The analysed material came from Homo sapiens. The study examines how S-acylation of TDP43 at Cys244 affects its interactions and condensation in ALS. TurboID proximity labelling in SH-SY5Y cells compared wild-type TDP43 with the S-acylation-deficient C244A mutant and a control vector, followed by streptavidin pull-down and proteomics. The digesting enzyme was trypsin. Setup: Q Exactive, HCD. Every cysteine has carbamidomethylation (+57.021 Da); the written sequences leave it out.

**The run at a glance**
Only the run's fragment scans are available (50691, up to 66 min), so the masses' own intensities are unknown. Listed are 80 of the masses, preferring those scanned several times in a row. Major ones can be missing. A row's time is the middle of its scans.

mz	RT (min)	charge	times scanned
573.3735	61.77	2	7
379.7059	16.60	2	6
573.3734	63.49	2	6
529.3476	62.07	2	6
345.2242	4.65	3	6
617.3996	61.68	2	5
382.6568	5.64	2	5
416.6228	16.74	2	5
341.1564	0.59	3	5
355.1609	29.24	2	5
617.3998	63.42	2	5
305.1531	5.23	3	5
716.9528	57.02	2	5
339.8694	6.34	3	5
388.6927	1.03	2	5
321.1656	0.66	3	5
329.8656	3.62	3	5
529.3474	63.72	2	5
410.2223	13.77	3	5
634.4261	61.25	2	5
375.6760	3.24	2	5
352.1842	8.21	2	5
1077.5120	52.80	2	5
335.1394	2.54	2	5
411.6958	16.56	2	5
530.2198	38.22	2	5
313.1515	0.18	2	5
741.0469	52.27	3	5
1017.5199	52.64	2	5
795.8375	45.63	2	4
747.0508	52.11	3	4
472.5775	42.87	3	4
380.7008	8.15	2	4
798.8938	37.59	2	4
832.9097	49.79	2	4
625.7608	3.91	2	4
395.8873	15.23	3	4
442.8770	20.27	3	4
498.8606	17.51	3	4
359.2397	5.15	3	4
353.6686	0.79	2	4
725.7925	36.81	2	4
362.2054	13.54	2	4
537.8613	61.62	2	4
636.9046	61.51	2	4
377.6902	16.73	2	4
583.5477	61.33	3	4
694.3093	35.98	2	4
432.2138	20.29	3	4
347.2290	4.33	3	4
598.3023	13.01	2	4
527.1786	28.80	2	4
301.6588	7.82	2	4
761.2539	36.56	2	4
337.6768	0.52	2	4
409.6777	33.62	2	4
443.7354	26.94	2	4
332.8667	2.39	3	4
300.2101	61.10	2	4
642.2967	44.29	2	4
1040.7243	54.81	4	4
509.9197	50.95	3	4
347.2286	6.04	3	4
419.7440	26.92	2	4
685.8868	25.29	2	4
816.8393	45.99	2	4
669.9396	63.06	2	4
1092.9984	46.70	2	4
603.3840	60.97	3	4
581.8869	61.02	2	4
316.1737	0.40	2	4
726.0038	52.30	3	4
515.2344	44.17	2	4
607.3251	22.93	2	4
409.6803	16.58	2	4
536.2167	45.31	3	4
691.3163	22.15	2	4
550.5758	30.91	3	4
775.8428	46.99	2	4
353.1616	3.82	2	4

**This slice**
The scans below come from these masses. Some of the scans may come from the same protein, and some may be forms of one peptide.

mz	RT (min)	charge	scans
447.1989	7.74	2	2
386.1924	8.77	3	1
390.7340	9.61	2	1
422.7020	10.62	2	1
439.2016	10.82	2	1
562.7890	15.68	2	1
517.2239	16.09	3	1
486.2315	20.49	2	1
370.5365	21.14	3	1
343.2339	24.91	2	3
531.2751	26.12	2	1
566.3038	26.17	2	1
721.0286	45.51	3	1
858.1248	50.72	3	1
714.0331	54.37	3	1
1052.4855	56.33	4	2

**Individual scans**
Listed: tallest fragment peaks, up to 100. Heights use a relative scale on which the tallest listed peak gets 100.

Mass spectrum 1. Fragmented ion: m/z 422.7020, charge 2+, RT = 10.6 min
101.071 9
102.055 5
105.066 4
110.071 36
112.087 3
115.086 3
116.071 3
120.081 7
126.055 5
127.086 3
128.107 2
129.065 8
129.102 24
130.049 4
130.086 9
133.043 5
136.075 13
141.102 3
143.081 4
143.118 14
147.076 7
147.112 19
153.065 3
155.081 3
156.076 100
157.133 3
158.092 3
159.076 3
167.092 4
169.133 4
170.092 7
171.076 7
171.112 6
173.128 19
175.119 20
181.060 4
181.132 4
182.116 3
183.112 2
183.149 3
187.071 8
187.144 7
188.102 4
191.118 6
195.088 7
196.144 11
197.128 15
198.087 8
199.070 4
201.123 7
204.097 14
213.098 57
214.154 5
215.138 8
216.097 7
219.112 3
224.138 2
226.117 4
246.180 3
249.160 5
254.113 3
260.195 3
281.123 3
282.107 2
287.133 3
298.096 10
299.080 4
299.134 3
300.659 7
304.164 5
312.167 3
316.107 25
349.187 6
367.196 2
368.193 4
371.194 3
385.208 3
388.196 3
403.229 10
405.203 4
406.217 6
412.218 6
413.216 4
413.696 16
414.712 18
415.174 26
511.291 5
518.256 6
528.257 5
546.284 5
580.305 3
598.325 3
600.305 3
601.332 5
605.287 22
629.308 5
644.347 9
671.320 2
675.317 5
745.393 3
Best hit: QSTIVCH [almost certain, 99%]
Source protein: DNA damage-binding protein 1 (DDB1, Q16531)
Ions assigned: y1 = 156.076, y2 = 316.107, y3 = 415.174, y4 = 528.257, y5 = 629.308, b2 = 216.097, y2-H2O = 298.096, b2-H2O = 198.087, b2-NH3 = 199.070, b3-H2O = 299.134, b4-H2O = 412.218, b5-H2O = 511.291, b6-H2O = 671.320, a1 = 101.071, a2 = 188.102, precursor-H2O^2 = 413.696, imm H = 110.071, imm C(cam) = 133.043

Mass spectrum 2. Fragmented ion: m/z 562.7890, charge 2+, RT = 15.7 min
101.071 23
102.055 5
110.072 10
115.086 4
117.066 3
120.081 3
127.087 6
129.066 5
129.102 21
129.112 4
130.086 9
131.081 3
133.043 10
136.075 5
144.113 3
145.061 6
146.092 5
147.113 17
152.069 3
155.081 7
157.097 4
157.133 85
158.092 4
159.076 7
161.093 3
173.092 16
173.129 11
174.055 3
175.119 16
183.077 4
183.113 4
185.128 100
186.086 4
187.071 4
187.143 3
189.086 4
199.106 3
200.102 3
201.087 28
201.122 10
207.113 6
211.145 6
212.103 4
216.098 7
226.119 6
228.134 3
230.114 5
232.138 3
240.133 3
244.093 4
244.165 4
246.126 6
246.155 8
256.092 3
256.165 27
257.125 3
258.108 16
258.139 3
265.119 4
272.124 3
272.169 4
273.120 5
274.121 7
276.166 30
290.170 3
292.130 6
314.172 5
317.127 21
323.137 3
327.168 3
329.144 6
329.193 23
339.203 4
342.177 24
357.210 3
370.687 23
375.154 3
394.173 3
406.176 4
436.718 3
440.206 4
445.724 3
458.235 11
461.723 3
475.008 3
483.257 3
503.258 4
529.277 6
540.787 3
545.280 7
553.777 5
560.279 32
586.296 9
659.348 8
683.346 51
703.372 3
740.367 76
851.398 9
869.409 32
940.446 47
Best hit: ALAEGPGAEGPR [almost certain, 99%]
Source protein: Transcription intermediary factor 1-beta (TRIM28, Q13263)
Ions assigned: y1 = 175.119, y2 = 272.169, y3 = 329.193, y4 = 458.235, y5 = 529.277, y6 = 586.296, y7 = 683.346, y7^2 = 342.177, y8 = 740.367, y8^2 = 370.687, y9 = 869.409, y10 = 940.446, b2 = 185.128, b3 = 256.165, y1-NH3 = 158.092, y9-H2O = 851.398, y10-H2O^2 = 461.723, a2 = 157.133, precursor-H2O^2 = 553.777, internal GA-CO = 101.071, internal GP-CO = 127.087, internal GA = 129.066, internal GP = 155.081, internal EG-CO = 159.076, internal AE-CO = 173.092, internal AE-H2O = 183.077, internal EG = 187.071, internal AE = 201.087, internal GPG = 212.103, internal PGA = 226.119, internal AEG = 258.108, internal LAE = 314.172, imm E = 102.055, imm R = 129.112

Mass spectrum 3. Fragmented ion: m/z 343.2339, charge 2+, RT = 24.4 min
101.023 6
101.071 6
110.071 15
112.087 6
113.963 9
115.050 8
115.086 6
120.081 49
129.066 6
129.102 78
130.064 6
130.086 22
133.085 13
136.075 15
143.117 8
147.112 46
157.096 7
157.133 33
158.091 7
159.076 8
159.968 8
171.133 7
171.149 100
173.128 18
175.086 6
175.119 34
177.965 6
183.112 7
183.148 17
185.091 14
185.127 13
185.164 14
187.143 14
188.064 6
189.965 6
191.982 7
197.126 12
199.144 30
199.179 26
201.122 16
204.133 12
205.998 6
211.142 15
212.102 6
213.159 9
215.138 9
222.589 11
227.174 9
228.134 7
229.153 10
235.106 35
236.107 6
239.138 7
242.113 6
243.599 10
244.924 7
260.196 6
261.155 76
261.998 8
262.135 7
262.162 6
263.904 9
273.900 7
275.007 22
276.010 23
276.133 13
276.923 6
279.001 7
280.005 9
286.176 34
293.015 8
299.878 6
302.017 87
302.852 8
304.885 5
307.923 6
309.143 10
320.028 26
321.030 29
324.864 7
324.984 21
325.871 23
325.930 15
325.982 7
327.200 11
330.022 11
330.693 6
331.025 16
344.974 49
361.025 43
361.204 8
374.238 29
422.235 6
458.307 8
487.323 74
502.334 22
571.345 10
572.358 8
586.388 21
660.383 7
Best hit: VVLIGGK [almost certain, 99%]
Source protein: Heterogeneous nuclear ribonucleoprotein K (HNRNPK, P61978)
Ions assigned: y1 = 147.112, y2 = 204.133, y3 = 261.155, y4 = 374.238, y5 = 487.323, y6 = 586.388, b2 = 199.144, y1-H2O = 129.102, y1-NH3 = 130.086, a2 = 171.149, internal IGG = 228.134

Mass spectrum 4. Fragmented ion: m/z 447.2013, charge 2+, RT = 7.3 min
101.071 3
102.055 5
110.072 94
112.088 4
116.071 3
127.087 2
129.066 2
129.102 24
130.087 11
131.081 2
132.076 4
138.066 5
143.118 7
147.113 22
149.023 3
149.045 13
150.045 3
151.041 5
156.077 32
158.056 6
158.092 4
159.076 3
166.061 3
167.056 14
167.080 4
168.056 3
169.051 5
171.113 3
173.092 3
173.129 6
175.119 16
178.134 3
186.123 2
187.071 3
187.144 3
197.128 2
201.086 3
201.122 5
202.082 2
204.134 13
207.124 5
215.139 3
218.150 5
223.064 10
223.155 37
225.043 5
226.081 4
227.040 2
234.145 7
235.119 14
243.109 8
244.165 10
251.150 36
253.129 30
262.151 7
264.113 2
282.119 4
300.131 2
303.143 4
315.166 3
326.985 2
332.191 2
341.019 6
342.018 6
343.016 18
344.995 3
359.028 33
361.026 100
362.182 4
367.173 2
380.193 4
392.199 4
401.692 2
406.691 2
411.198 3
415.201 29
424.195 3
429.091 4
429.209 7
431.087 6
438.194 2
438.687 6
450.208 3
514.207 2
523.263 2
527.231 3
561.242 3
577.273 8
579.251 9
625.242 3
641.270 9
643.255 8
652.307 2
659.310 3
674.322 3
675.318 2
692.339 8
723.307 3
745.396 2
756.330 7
Best hit: HLEM(ox)NPH [almost certain, 99%]
Source protein: ATP-dependent RNA helicase A (DHX9, Q08211)
Ions assigned: y1 = 156.077, y2 = 253.129, y3 = 367.173, y4 = 514.207, y5 = 643.255, y6 = 756.330, b2 = 251.150, b3 = 380.193, b4 = 527.231, b5 = 641.270, y1-H2O = 138.066, y2-H2O = 235.119, y4-CH4SO = 450.208, y5-CH4SO = 579.251, y5-H2O = 625.242, y6-CH4SO = 692.339, b3-H2O = 362.182, b5-CH4SO = 577.273, b6-CH4SO = 674.322, a2 = 223.155, precursor-CH4SO^2 = 415.201, precursor-H2O^2 = 438.194, precursor-NH3^2 = 438.687, imm E = 102.055, imm H = 110.072

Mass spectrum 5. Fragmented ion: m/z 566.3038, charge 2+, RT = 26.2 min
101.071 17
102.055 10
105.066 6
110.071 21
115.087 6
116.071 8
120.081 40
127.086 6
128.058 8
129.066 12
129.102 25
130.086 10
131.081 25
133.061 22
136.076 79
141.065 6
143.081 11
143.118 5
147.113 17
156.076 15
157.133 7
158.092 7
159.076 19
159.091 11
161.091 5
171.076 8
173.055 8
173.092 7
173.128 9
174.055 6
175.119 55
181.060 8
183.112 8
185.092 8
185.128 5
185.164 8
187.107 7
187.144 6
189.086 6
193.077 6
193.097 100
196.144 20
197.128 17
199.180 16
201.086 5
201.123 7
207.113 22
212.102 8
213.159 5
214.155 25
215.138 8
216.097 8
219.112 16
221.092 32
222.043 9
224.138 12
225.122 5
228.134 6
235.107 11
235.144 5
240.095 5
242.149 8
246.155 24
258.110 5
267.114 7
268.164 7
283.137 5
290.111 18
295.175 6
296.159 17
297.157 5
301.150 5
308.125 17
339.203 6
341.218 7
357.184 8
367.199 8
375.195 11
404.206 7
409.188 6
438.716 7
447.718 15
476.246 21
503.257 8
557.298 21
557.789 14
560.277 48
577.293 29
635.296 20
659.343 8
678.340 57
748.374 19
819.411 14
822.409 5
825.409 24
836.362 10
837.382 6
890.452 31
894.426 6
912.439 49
Best hit: QLAALNCSVR [almost certain, 99%]
Source protein: Nuclear pore complex protein Nup50 (NUP50, Q9UKX7)
Ions assigned: y1 = 175.119, y5 = 635.296, y6 = 748.374, y7 = 819.411, y8 = 890.452, b2 = 242.149, y1-NH3 = 158.092, b2-H2O = 224.138, b2-NH3 = 225.122, b3-H2O = 295.175, b3-NH3 = 296.159, b4-NH3 = 367.199, a1 = 101.071, a2 = 214.155, precursor-H2O^2 = 557.298, precursor-NH3^2 = 557.789
Probably co-isolated: GYSFTTTAER/2 at m/z 566.77, with b2 = 221.092, b3 = 308.125, y3 = 375.195, y4 = 476.246, y5 = 577.293, y6 = 678.340, y7 = 825.409, y8 = 912.439

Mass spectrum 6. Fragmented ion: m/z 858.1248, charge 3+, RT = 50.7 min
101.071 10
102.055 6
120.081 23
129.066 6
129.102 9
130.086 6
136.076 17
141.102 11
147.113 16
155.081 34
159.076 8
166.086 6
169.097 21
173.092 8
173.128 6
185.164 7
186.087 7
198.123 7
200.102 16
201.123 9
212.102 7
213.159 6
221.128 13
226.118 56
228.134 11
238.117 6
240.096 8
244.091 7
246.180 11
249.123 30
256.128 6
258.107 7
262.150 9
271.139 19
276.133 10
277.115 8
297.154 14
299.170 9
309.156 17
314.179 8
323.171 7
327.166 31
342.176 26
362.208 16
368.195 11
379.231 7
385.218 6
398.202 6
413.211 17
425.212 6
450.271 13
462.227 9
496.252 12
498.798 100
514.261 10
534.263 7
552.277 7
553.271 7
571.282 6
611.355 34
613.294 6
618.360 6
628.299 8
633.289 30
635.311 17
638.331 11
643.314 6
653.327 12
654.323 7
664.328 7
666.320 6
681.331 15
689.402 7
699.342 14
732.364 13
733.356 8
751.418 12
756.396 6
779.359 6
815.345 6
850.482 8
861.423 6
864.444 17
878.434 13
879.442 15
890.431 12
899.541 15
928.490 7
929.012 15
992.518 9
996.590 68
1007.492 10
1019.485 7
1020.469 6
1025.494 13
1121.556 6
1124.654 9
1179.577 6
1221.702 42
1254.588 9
Best hit: GAAAAATGQPGTAPAGTPGAPPLAGMAIVK [almost certain, 99%]
Source protein: Transcription intermediary factor 1-beta (TRIM28, Q13263)
Ions assigned: y1 = 147.113, y2 = 246.180, y6 = 618.360, y7 = 689.402, y9 = 899.541, y9^2 = 450.271, y10 = 996.590, y10^2 = 498.798, y12 = 1124.654, y13 = 1221.702, y13^2 = 611.355, b2 = 129.066, b3 = 200.102, b4 = 271.139, b5 = 342.176, b6 = 413.211, b7 = 514.261, b8 = 571.282, b9 = 699.342, b13 = 1025.494, y1-H2O = 129.102, y1-NH3 = 130.086, b7-H2O = 496.252, b8-H2O = 553.271, b9-H2O = 681.331, b10-NH3 = 779.359, b13-H2O = 1007.492, a2 = 101.071, a6 = 385.218, internal AP-CO = 141.102, internal PG = 155.081, internal TG = 159.076, internal AP = 169.097, internal AT = 173.092, internal IV-CO = 185.164, internal GQ = 186.087, internal QP-CO = 198.123, internal IV = 213.159, internal QP = 226.118, internal PGT-H2O = 238.117, internal PGT = 256.128, internal APAG = 297.154, internal PGAP = 323.171, internal PGTA = 327.166, internal APPL = 379.231

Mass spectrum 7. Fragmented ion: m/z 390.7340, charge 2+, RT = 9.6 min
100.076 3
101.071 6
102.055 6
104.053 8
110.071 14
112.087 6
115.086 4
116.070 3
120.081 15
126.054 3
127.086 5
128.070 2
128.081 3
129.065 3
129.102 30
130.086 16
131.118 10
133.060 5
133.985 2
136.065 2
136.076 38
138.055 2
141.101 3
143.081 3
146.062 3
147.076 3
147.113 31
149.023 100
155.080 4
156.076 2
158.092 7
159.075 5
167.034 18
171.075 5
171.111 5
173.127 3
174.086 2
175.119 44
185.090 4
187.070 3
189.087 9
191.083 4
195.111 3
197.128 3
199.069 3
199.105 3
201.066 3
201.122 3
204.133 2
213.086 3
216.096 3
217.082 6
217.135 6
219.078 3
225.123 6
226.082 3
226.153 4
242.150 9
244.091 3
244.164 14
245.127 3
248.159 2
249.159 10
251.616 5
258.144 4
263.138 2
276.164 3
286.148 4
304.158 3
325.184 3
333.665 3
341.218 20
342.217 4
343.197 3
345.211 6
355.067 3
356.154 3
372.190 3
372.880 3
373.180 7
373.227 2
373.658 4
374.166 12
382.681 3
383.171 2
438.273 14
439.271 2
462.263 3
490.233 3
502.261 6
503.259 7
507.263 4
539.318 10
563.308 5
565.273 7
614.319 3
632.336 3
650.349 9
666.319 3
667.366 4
Best hit: IQTPPPK [almost certain, 99%]
Source protein: Protein PRRC2A (PRRC2A, P48634)
Ions assigned: y1 = 147.113, y2 = 244.164, y3 = 341.218, y4 = 438.273, y5 = 539.318, b2 = 242.150, b3 = 343.197, y1-H2O = 129.102, y1-NH3 = 130.086, y2-H2O = 226.153, y6-NH3 = 650.349, b2-NH3 = 225.123, b3-H2O = 325.184, imm Q = 101.071

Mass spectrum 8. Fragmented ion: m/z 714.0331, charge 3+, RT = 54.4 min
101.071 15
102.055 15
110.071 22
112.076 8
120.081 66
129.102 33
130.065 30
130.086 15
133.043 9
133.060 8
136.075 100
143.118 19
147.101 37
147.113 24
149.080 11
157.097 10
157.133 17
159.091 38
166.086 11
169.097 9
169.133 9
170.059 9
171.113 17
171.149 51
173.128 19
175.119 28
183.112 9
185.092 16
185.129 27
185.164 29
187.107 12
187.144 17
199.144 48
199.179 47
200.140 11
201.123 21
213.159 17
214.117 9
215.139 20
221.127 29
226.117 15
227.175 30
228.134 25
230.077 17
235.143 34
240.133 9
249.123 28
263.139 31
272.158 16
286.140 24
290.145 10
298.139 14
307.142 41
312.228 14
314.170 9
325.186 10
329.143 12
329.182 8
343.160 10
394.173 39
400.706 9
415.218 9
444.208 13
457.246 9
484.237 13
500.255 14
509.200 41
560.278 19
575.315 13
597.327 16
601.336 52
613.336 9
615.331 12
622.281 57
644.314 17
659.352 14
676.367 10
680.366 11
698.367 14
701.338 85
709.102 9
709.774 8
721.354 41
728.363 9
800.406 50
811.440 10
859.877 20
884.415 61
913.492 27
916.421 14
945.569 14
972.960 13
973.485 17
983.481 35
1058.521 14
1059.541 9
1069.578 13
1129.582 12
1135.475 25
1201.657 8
Best hit: IAETSITINDVVYVIDSCK [almost certain, 99%]
Source protein: ATP-dependent RNA helicase A (DHX9, Q08211)
Ions assigned: y1 = 147.113, y2 = 307.142, y3 = 394.173, y4 = 509.200, y5 = 622.281, y6 = 721.354, y7 = 884.415, y8 = 983.481, b2 = 185.129, b3 = 314.170, b4 = 415.218, b6 = 615.331, b10 = 1058.521, y1-H2O = 129.102, y1-NH3 = 130.086, b5-H2O = 484.237, b6-H2O = 597.327, b7-H2O = 698.367, a2 = 157.133, internal NDV = 329.143, internal TIN = 329.182, internal IND = 343.160, internal TIND = 444.208, imm E = 102.055, imm C(cam) = 133.043, imm Y = 136.075

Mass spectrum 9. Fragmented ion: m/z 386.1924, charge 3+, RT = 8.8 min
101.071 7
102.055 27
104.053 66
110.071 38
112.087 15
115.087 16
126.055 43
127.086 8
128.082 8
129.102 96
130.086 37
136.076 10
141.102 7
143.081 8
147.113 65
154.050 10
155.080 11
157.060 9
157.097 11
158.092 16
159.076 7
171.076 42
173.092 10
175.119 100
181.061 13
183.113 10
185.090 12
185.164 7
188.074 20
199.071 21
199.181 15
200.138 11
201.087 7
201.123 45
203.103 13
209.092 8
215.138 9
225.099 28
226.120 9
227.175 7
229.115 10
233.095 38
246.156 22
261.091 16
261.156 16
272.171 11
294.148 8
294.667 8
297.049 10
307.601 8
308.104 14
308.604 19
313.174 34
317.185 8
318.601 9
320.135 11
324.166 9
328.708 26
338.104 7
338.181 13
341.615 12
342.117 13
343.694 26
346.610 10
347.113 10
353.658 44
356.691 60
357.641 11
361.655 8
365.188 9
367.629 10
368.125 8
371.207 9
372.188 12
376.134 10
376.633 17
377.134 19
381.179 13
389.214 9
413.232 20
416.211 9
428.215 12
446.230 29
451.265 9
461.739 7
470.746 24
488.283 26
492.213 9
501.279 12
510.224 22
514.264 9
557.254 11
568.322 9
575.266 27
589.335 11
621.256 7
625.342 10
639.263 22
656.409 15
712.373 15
Best hit: ESDLSHVQNK [almost certain, 99%]
Source protein: Heterogeneous nuclear ribonucleoprotein R (HNRNPR, O43390)
Ions assigned: y1 = 147.113, y2 = 261.156, y3 = 389.214, y4 = 488.283, y5 = 625.342, y5^2 = 313.174, y6 = 712.373, y6^2 = 356.691, y7^2 = 413.232, y8^2 = 470.746, y9^2 = 514.264, y1-H2O = 129.102, y1-NH3 = 130.086, y3-H2O = 371.207, y3-NH3 = 372.188, y8-H2O^2 = 461.739, b2-H2O = 199.071, a1 = 102.055, internal SHV = 324.166, internal LSH = 338.181, imm Q = 101.071, imm H = 110.071

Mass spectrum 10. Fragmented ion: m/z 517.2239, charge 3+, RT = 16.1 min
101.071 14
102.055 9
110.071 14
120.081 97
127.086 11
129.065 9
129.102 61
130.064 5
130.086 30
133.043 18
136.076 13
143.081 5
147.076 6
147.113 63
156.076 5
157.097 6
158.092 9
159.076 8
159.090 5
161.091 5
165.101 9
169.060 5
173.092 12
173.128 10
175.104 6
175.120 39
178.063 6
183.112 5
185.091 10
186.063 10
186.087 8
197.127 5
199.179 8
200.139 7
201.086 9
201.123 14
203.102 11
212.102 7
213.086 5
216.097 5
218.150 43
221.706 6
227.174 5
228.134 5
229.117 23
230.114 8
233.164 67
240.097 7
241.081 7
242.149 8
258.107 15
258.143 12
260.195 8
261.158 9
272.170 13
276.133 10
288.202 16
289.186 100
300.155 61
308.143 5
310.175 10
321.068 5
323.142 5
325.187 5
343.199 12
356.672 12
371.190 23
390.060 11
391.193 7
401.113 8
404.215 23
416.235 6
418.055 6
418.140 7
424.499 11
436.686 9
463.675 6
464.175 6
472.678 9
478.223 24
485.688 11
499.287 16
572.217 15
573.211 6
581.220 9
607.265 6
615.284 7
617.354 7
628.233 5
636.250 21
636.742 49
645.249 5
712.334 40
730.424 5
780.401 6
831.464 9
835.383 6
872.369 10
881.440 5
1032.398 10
Best hit: LFQECCPHSTDR [almost certain, 99%]
Source protein: Heterogeneous nuclear ribonucleoprotein K (HNRNPK, P61978)
Ions assigned: y1 = 175.120, y3 = 391.193, y4 = 478.223, y5 = 615.284, y5^2 = 308.143, y6 = 712.334, y6^2 = 356.672, y7 = 872.369, y7^2 = 436.686, y8 = 1032.398, y9^2 = 581.220, y10^2 = 645.249, b2 = 261.158, y1-NH3 = 158.092, y9-H2O^2 = 572.217, y10-H2O^2 = 636.250, y10-NH3^2 = 636.742, a2 = 233.164, internal QEC = 418.140, imm Q = 101.071, imm E = 102.055, imm H = 110.071, imm F = 120.081, imm C(cam) = 133.043

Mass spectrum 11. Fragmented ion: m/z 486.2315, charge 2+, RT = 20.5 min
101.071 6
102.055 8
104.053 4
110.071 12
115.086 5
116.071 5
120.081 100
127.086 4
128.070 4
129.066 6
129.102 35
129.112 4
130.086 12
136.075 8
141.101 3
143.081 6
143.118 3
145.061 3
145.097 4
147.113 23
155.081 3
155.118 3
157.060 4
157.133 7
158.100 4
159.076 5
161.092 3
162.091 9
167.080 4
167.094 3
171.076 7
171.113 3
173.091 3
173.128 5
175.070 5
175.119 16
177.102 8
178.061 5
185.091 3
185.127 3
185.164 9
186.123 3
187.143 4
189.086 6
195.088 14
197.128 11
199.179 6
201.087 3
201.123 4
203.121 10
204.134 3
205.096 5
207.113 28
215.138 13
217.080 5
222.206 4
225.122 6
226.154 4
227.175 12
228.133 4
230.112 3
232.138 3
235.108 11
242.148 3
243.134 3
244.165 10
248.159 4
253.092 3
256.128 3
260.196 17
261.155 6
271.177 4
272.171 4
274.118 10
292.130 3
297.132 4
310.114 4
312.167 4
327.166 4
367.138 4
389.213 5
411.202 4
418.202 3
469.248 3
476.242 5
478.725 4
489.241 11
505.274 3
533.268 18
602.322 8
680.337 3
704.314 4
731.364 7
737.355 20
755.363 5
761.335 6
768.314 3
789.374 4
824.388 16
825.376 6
Best hit: FSGFGSGAGGK [almost certain, 99%]
Source protein: Nuclear pore complex protein Nup50 (NUP50, Q9UKX7)
Ions assigned: y1 = 147.113, y2 = 204.134, y3 = 261.155, y5 = 389.213, y6 = 476.242, y7 = 533.268, y8 = 680.337, y9 = 737.355, y10 = 824.388, b2 = 235.108, b3 = 292.130, y1-H2O = 129.102, y1-NH3 = 130.086, y2-H2O = 186.123, y6-NH3^2 = 230.112, b3-H2O = 274.118, a2 = 207.113, imm F = 120.081

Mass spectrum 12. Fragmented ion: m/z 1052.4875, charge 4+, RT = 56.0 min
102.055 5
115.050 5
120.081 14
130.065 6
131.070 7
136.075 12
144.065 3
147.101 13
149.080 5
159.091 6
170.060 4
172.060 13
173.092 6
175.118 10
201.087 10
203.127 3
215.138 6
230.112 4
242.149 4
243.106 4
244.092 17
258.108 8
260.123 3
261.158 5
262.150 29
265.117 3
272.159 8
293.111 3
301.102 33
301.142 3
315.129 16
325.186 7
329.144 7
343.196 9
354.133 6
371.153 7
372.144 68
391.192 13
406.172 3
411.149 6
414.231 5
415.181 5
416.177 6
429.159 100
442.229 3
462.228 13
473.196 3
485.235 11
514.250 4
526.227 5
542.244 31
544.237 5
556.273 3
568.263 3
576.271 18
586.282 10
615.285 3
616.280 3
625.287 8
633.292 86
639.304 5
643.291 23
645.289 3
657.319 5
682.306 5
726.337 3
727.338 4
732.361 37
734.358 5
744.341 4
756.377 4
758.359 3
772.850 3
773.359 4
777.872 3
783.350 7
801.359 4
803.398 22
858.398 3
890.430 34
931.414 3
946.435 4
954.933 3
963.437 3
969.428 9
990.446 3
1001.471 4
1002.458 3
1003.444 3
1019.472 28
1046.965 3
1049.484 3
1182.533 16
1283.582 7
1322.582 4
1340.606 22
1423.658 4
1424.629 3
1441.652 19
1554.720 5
Best hit: no confident match

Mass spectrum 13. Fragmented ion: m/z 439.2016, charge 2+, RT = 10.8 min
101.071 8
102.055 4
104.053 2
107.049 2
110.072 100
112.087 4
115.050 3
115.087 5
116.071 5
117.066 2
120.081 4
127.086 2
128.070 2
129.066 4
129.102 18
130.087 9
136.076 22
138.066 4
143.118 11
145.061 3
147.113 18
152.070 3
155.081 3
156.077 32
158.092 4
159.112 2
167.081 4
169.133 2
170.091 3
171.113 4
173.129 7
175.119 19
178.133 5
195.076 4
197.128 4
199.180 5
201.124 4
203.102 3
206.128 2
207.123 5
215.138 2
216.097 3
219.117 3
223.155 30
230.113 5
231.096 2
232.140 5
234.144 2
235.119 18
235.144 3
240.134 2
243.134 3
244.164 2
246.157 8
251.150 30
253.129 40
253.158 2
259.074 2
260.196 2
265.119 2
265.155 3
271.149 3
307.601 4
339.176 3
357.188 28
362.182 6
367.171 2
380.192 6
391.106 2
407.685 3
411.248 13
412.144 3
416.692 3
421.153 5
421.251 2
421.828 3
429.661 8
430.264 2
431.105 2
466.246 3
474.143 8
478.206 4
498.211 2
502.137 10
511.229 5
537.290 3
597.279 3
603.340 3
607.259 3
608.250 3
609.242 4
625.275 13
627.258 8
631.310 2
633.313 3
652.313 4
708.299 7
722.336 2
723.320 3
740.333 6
Relative to scan 4, the neutral mass is about 16.00 Da lighter. The peaks in common include scan 4's b2, b3, y1, y2 and y3. Moved by the same mass: that scan's b4 to 511.229, b5 to 625.275, y4 to 498.211, y5 to 627.258, y6 to 740.333.
Best hit: HLEMNPH [almost certain, 99%]
Source protein: ATP-dependent RNA helicase A (DHX9, Q08211)
Ions assigned: y1 = 156.077, y2 = 253.129, y3 = 367.171, y4 = 498.211, y5 = 627.258, y6 = 740.333, b2 = 251.150, b3 = 380.192, b4 = 511.229, b5 = 625.275, b6 = 722.336, y1-H2O = 138.066, y2-H2O = 235.119, y5-H2O = 609.242, y6-NH3 = 723.320, b3-H2O = 362.182, b5-H2O = 607.259, b5-NH3 = 608.250, a2 = 223.155, a5 = 597.279, internal LE-CO = 215.138, internal LE = 243.134, imm E = 102.055, imm M = 104.053, imm H = 110.072

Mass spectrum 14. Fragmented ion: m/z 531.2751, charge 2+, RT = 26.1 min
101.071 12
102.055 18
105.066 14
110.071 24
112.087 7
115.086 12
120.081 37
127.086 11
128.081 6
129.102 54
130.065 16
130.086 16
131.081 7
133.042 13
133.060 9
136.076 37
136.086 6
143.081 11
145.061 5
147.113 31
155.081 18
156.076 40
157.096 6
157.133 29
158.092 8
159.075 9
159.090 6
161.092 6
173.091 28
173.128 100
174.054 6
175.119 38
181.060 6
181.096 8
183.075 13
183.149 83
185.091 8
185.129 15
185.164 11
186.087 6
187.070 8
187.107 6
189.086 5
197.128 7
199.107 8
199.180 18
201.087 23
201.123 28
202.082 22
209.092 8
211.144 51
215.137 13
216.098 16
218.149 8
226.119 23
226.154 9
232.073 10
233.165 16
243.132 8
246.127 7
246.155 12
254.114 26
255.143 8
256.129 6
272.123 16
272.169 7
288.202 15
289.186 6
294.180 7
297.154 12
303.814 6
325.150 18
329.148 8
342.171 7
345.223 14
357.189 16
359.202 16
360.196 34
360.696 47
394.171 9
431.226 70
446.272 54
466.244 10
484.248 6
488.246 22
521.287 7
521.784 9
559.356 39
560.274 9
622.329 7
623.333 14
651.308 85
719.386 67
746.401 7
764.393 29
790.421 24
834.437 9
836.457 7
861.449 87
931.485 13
Best hit: EAAACITGLR [almost certain, 99%]
Source protein: ATP-dependent RNA helicase A (DHX9, Q08211)
Ions assigned: y1 = 175.119, y2 = 288.202, y3 = 345.223, y4 = 446.272, y5 = 559.356, y6 = 719.386, y6^2 = 360.196, y7 = 790.421, y8 = 861.449, y8^2 = 431.226, b2 = 201.087, b3 = 272.123, y1-NH3 = 158.092, b2-H2O = 183.075, b3-H2O = 254.114, b4-H2O = 325.150, a1 = 102.055, a2 = 173.091, imm R-NH3 = 112.087, imm C(cam) = 133.042

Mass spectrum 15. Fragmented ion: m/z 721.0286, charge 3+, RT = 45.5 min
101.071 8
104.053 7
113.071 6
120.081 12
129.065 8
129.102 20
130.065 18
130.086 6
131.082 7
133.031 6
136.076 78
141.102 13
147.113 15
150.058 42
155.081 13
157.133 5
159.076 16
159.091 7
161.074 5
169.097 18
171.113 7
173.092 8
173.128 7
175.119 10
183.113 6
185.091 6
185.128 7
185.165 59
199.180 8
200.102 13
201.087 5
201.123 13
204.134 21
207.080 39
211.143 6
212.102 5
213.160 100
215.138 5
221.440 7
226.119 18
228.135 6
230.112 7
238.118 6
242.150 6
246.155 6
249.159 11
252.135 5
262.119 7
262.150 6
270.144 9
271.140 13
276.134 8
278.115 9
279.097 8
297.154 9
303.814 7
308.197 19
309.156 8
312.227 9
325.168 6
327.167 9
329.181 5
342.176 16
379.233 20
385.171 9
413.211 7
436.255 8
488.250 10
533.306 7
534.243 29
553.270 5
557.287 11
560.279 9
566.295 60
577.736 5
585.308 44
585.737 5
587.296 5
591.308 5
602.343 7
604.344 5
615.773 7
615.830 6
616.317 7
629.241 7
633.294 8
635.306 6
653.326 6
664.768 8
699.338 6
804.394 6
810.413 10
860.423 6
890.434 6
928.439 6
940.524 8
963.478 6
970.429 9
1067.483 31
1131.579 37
Compared with scan 6, the neutral mass is about 411.29 Da lighter. The peaks in common include scan 6's b2, b3, b4, b5, b6 and b9. Shifted by that mass: that scan's y7 to 278.115 (y3 here), y9 to 488.250 (y5 here), y10 to 585.308 (y6 here), y13 to 810.413 (y9 here).
Best hit: GAAAAATGQPGTAPAGTPGAPPLAGM [highly likely, 90%]
Source protein: Transcription intermediary factor 1-beta (TRIM28, Q13263)
Ions assigned: y1 = 150.058, y2 = 207.080, y3 = 278.115, y5 = 488.250, y6 = 585.308, y9 = 810.413, b2 = 129.065, b3 = 200.102, b4 = 271.140, b5 = 342.176, b6 = 413.211, b9 = 699.338, b8-H2O = 553.270, a2 = 101.071, imm M = 104.053

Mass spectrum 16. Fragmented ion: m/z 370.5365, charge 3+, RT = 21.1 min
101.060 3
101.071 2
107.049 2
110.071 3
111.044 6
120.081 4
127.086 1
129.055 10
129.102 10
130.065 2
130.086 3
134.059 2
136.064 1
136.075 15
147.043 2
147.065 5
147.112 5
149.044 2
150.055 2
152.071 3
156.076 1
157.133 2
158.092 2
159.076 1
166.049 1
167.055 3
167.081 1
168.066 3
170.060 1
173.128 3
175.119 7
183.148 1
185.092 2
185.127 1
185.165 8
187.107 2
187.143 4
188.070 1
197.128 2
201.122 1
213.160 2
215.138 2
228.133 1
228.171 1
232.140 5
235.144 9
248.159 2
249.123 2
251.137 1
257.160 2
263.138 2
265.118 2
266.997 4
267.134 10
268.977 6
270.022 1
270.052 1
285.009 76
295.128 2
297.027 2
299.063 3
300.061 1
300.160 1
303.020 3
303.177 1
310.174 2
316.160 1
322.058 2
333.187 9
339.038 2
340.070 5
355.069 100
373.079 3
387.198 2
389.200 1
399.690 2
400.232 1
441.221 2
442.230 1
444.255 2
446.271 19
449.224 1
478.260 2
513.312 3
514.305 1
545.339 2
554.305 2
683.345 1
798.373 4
Best hit: VIVDEIHER [highly likely, 85%] or other [less likely, 15%]
Source protein: ATP-dependent RNA helicase A (DHX9, Q08211)
Ions assigned: y1 = 175.119, y3 = 441.221, y4 = 554.305, y5 = 683.345, y6 = 798.373, y6^2 = 399.690, y7^2 = 449.224, b2 = 213.160, y1-NH3 = 158.092, a2 = 185.165, imm H = 110.071

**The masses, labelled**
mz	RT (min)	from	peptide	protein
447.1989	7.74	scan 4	HLEM(ox)NPH	DHX9
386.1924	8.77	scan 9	ESDLSHVQNK	HNRNPR
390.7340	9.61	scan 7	IQTPPPK	PRRC2A
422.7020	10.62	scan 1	QSTIVCH	DDB1
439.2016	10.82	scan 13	HLEMNPH	DHX9
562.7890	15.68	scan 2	ALAEGPGAEGPR	TRIM28
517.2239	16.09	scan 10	LFQECCPHSTDR	HNRNPK
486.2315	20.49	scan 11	FSGFGSGAGGK	NUP50
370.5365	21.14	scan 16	VIVDEIHER	DHX9
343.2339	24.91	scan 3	VVLIGGK	HNRNPK
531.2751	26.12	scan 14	EAAACITGLR	DHX9
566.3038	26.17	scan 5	QLAALNCSVR	NUP50
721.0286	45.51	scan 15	GAAAAATGQPGTAPAGTPGAPPLAGM	TRIM28
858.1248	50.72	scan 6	GAAAAATGQPGTAPAGTPGAPPLAGMAIVK	TRIM28
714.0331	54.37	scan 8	IAETSITINDVVYVIDSCK	DHX9
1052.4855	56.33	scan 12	no label	-

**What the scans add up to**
- Scans 2, 6 and 15: 3 peptides of Transcription intermediary factor 1-beta (TRIM28, Q13263). These scans cover residues 525-554 and 580-591 of its 835 residues.
- Scans 3 and 10: 2 peptides of Heterogeneous nuclear ribonucleoprotein K (HNRNPK, P61978). These scans cover residues 180-198 of its 463 residues.
- Scans 4, 8, 13, 14 and 16: 4 peptides of ATP-dependent RNA helicase A (DHX9, Q08211). These scans cover residues 508-516, 669-675, 715-733 and 1095-1104 of its 1270 residues.
- Scans 5 and 11: 2 peptides of Nuclear pore complex protein Nup50 (NUP50, Q9UKX7). These scans cover residues 73-83 and 159-168 of its 468 residues.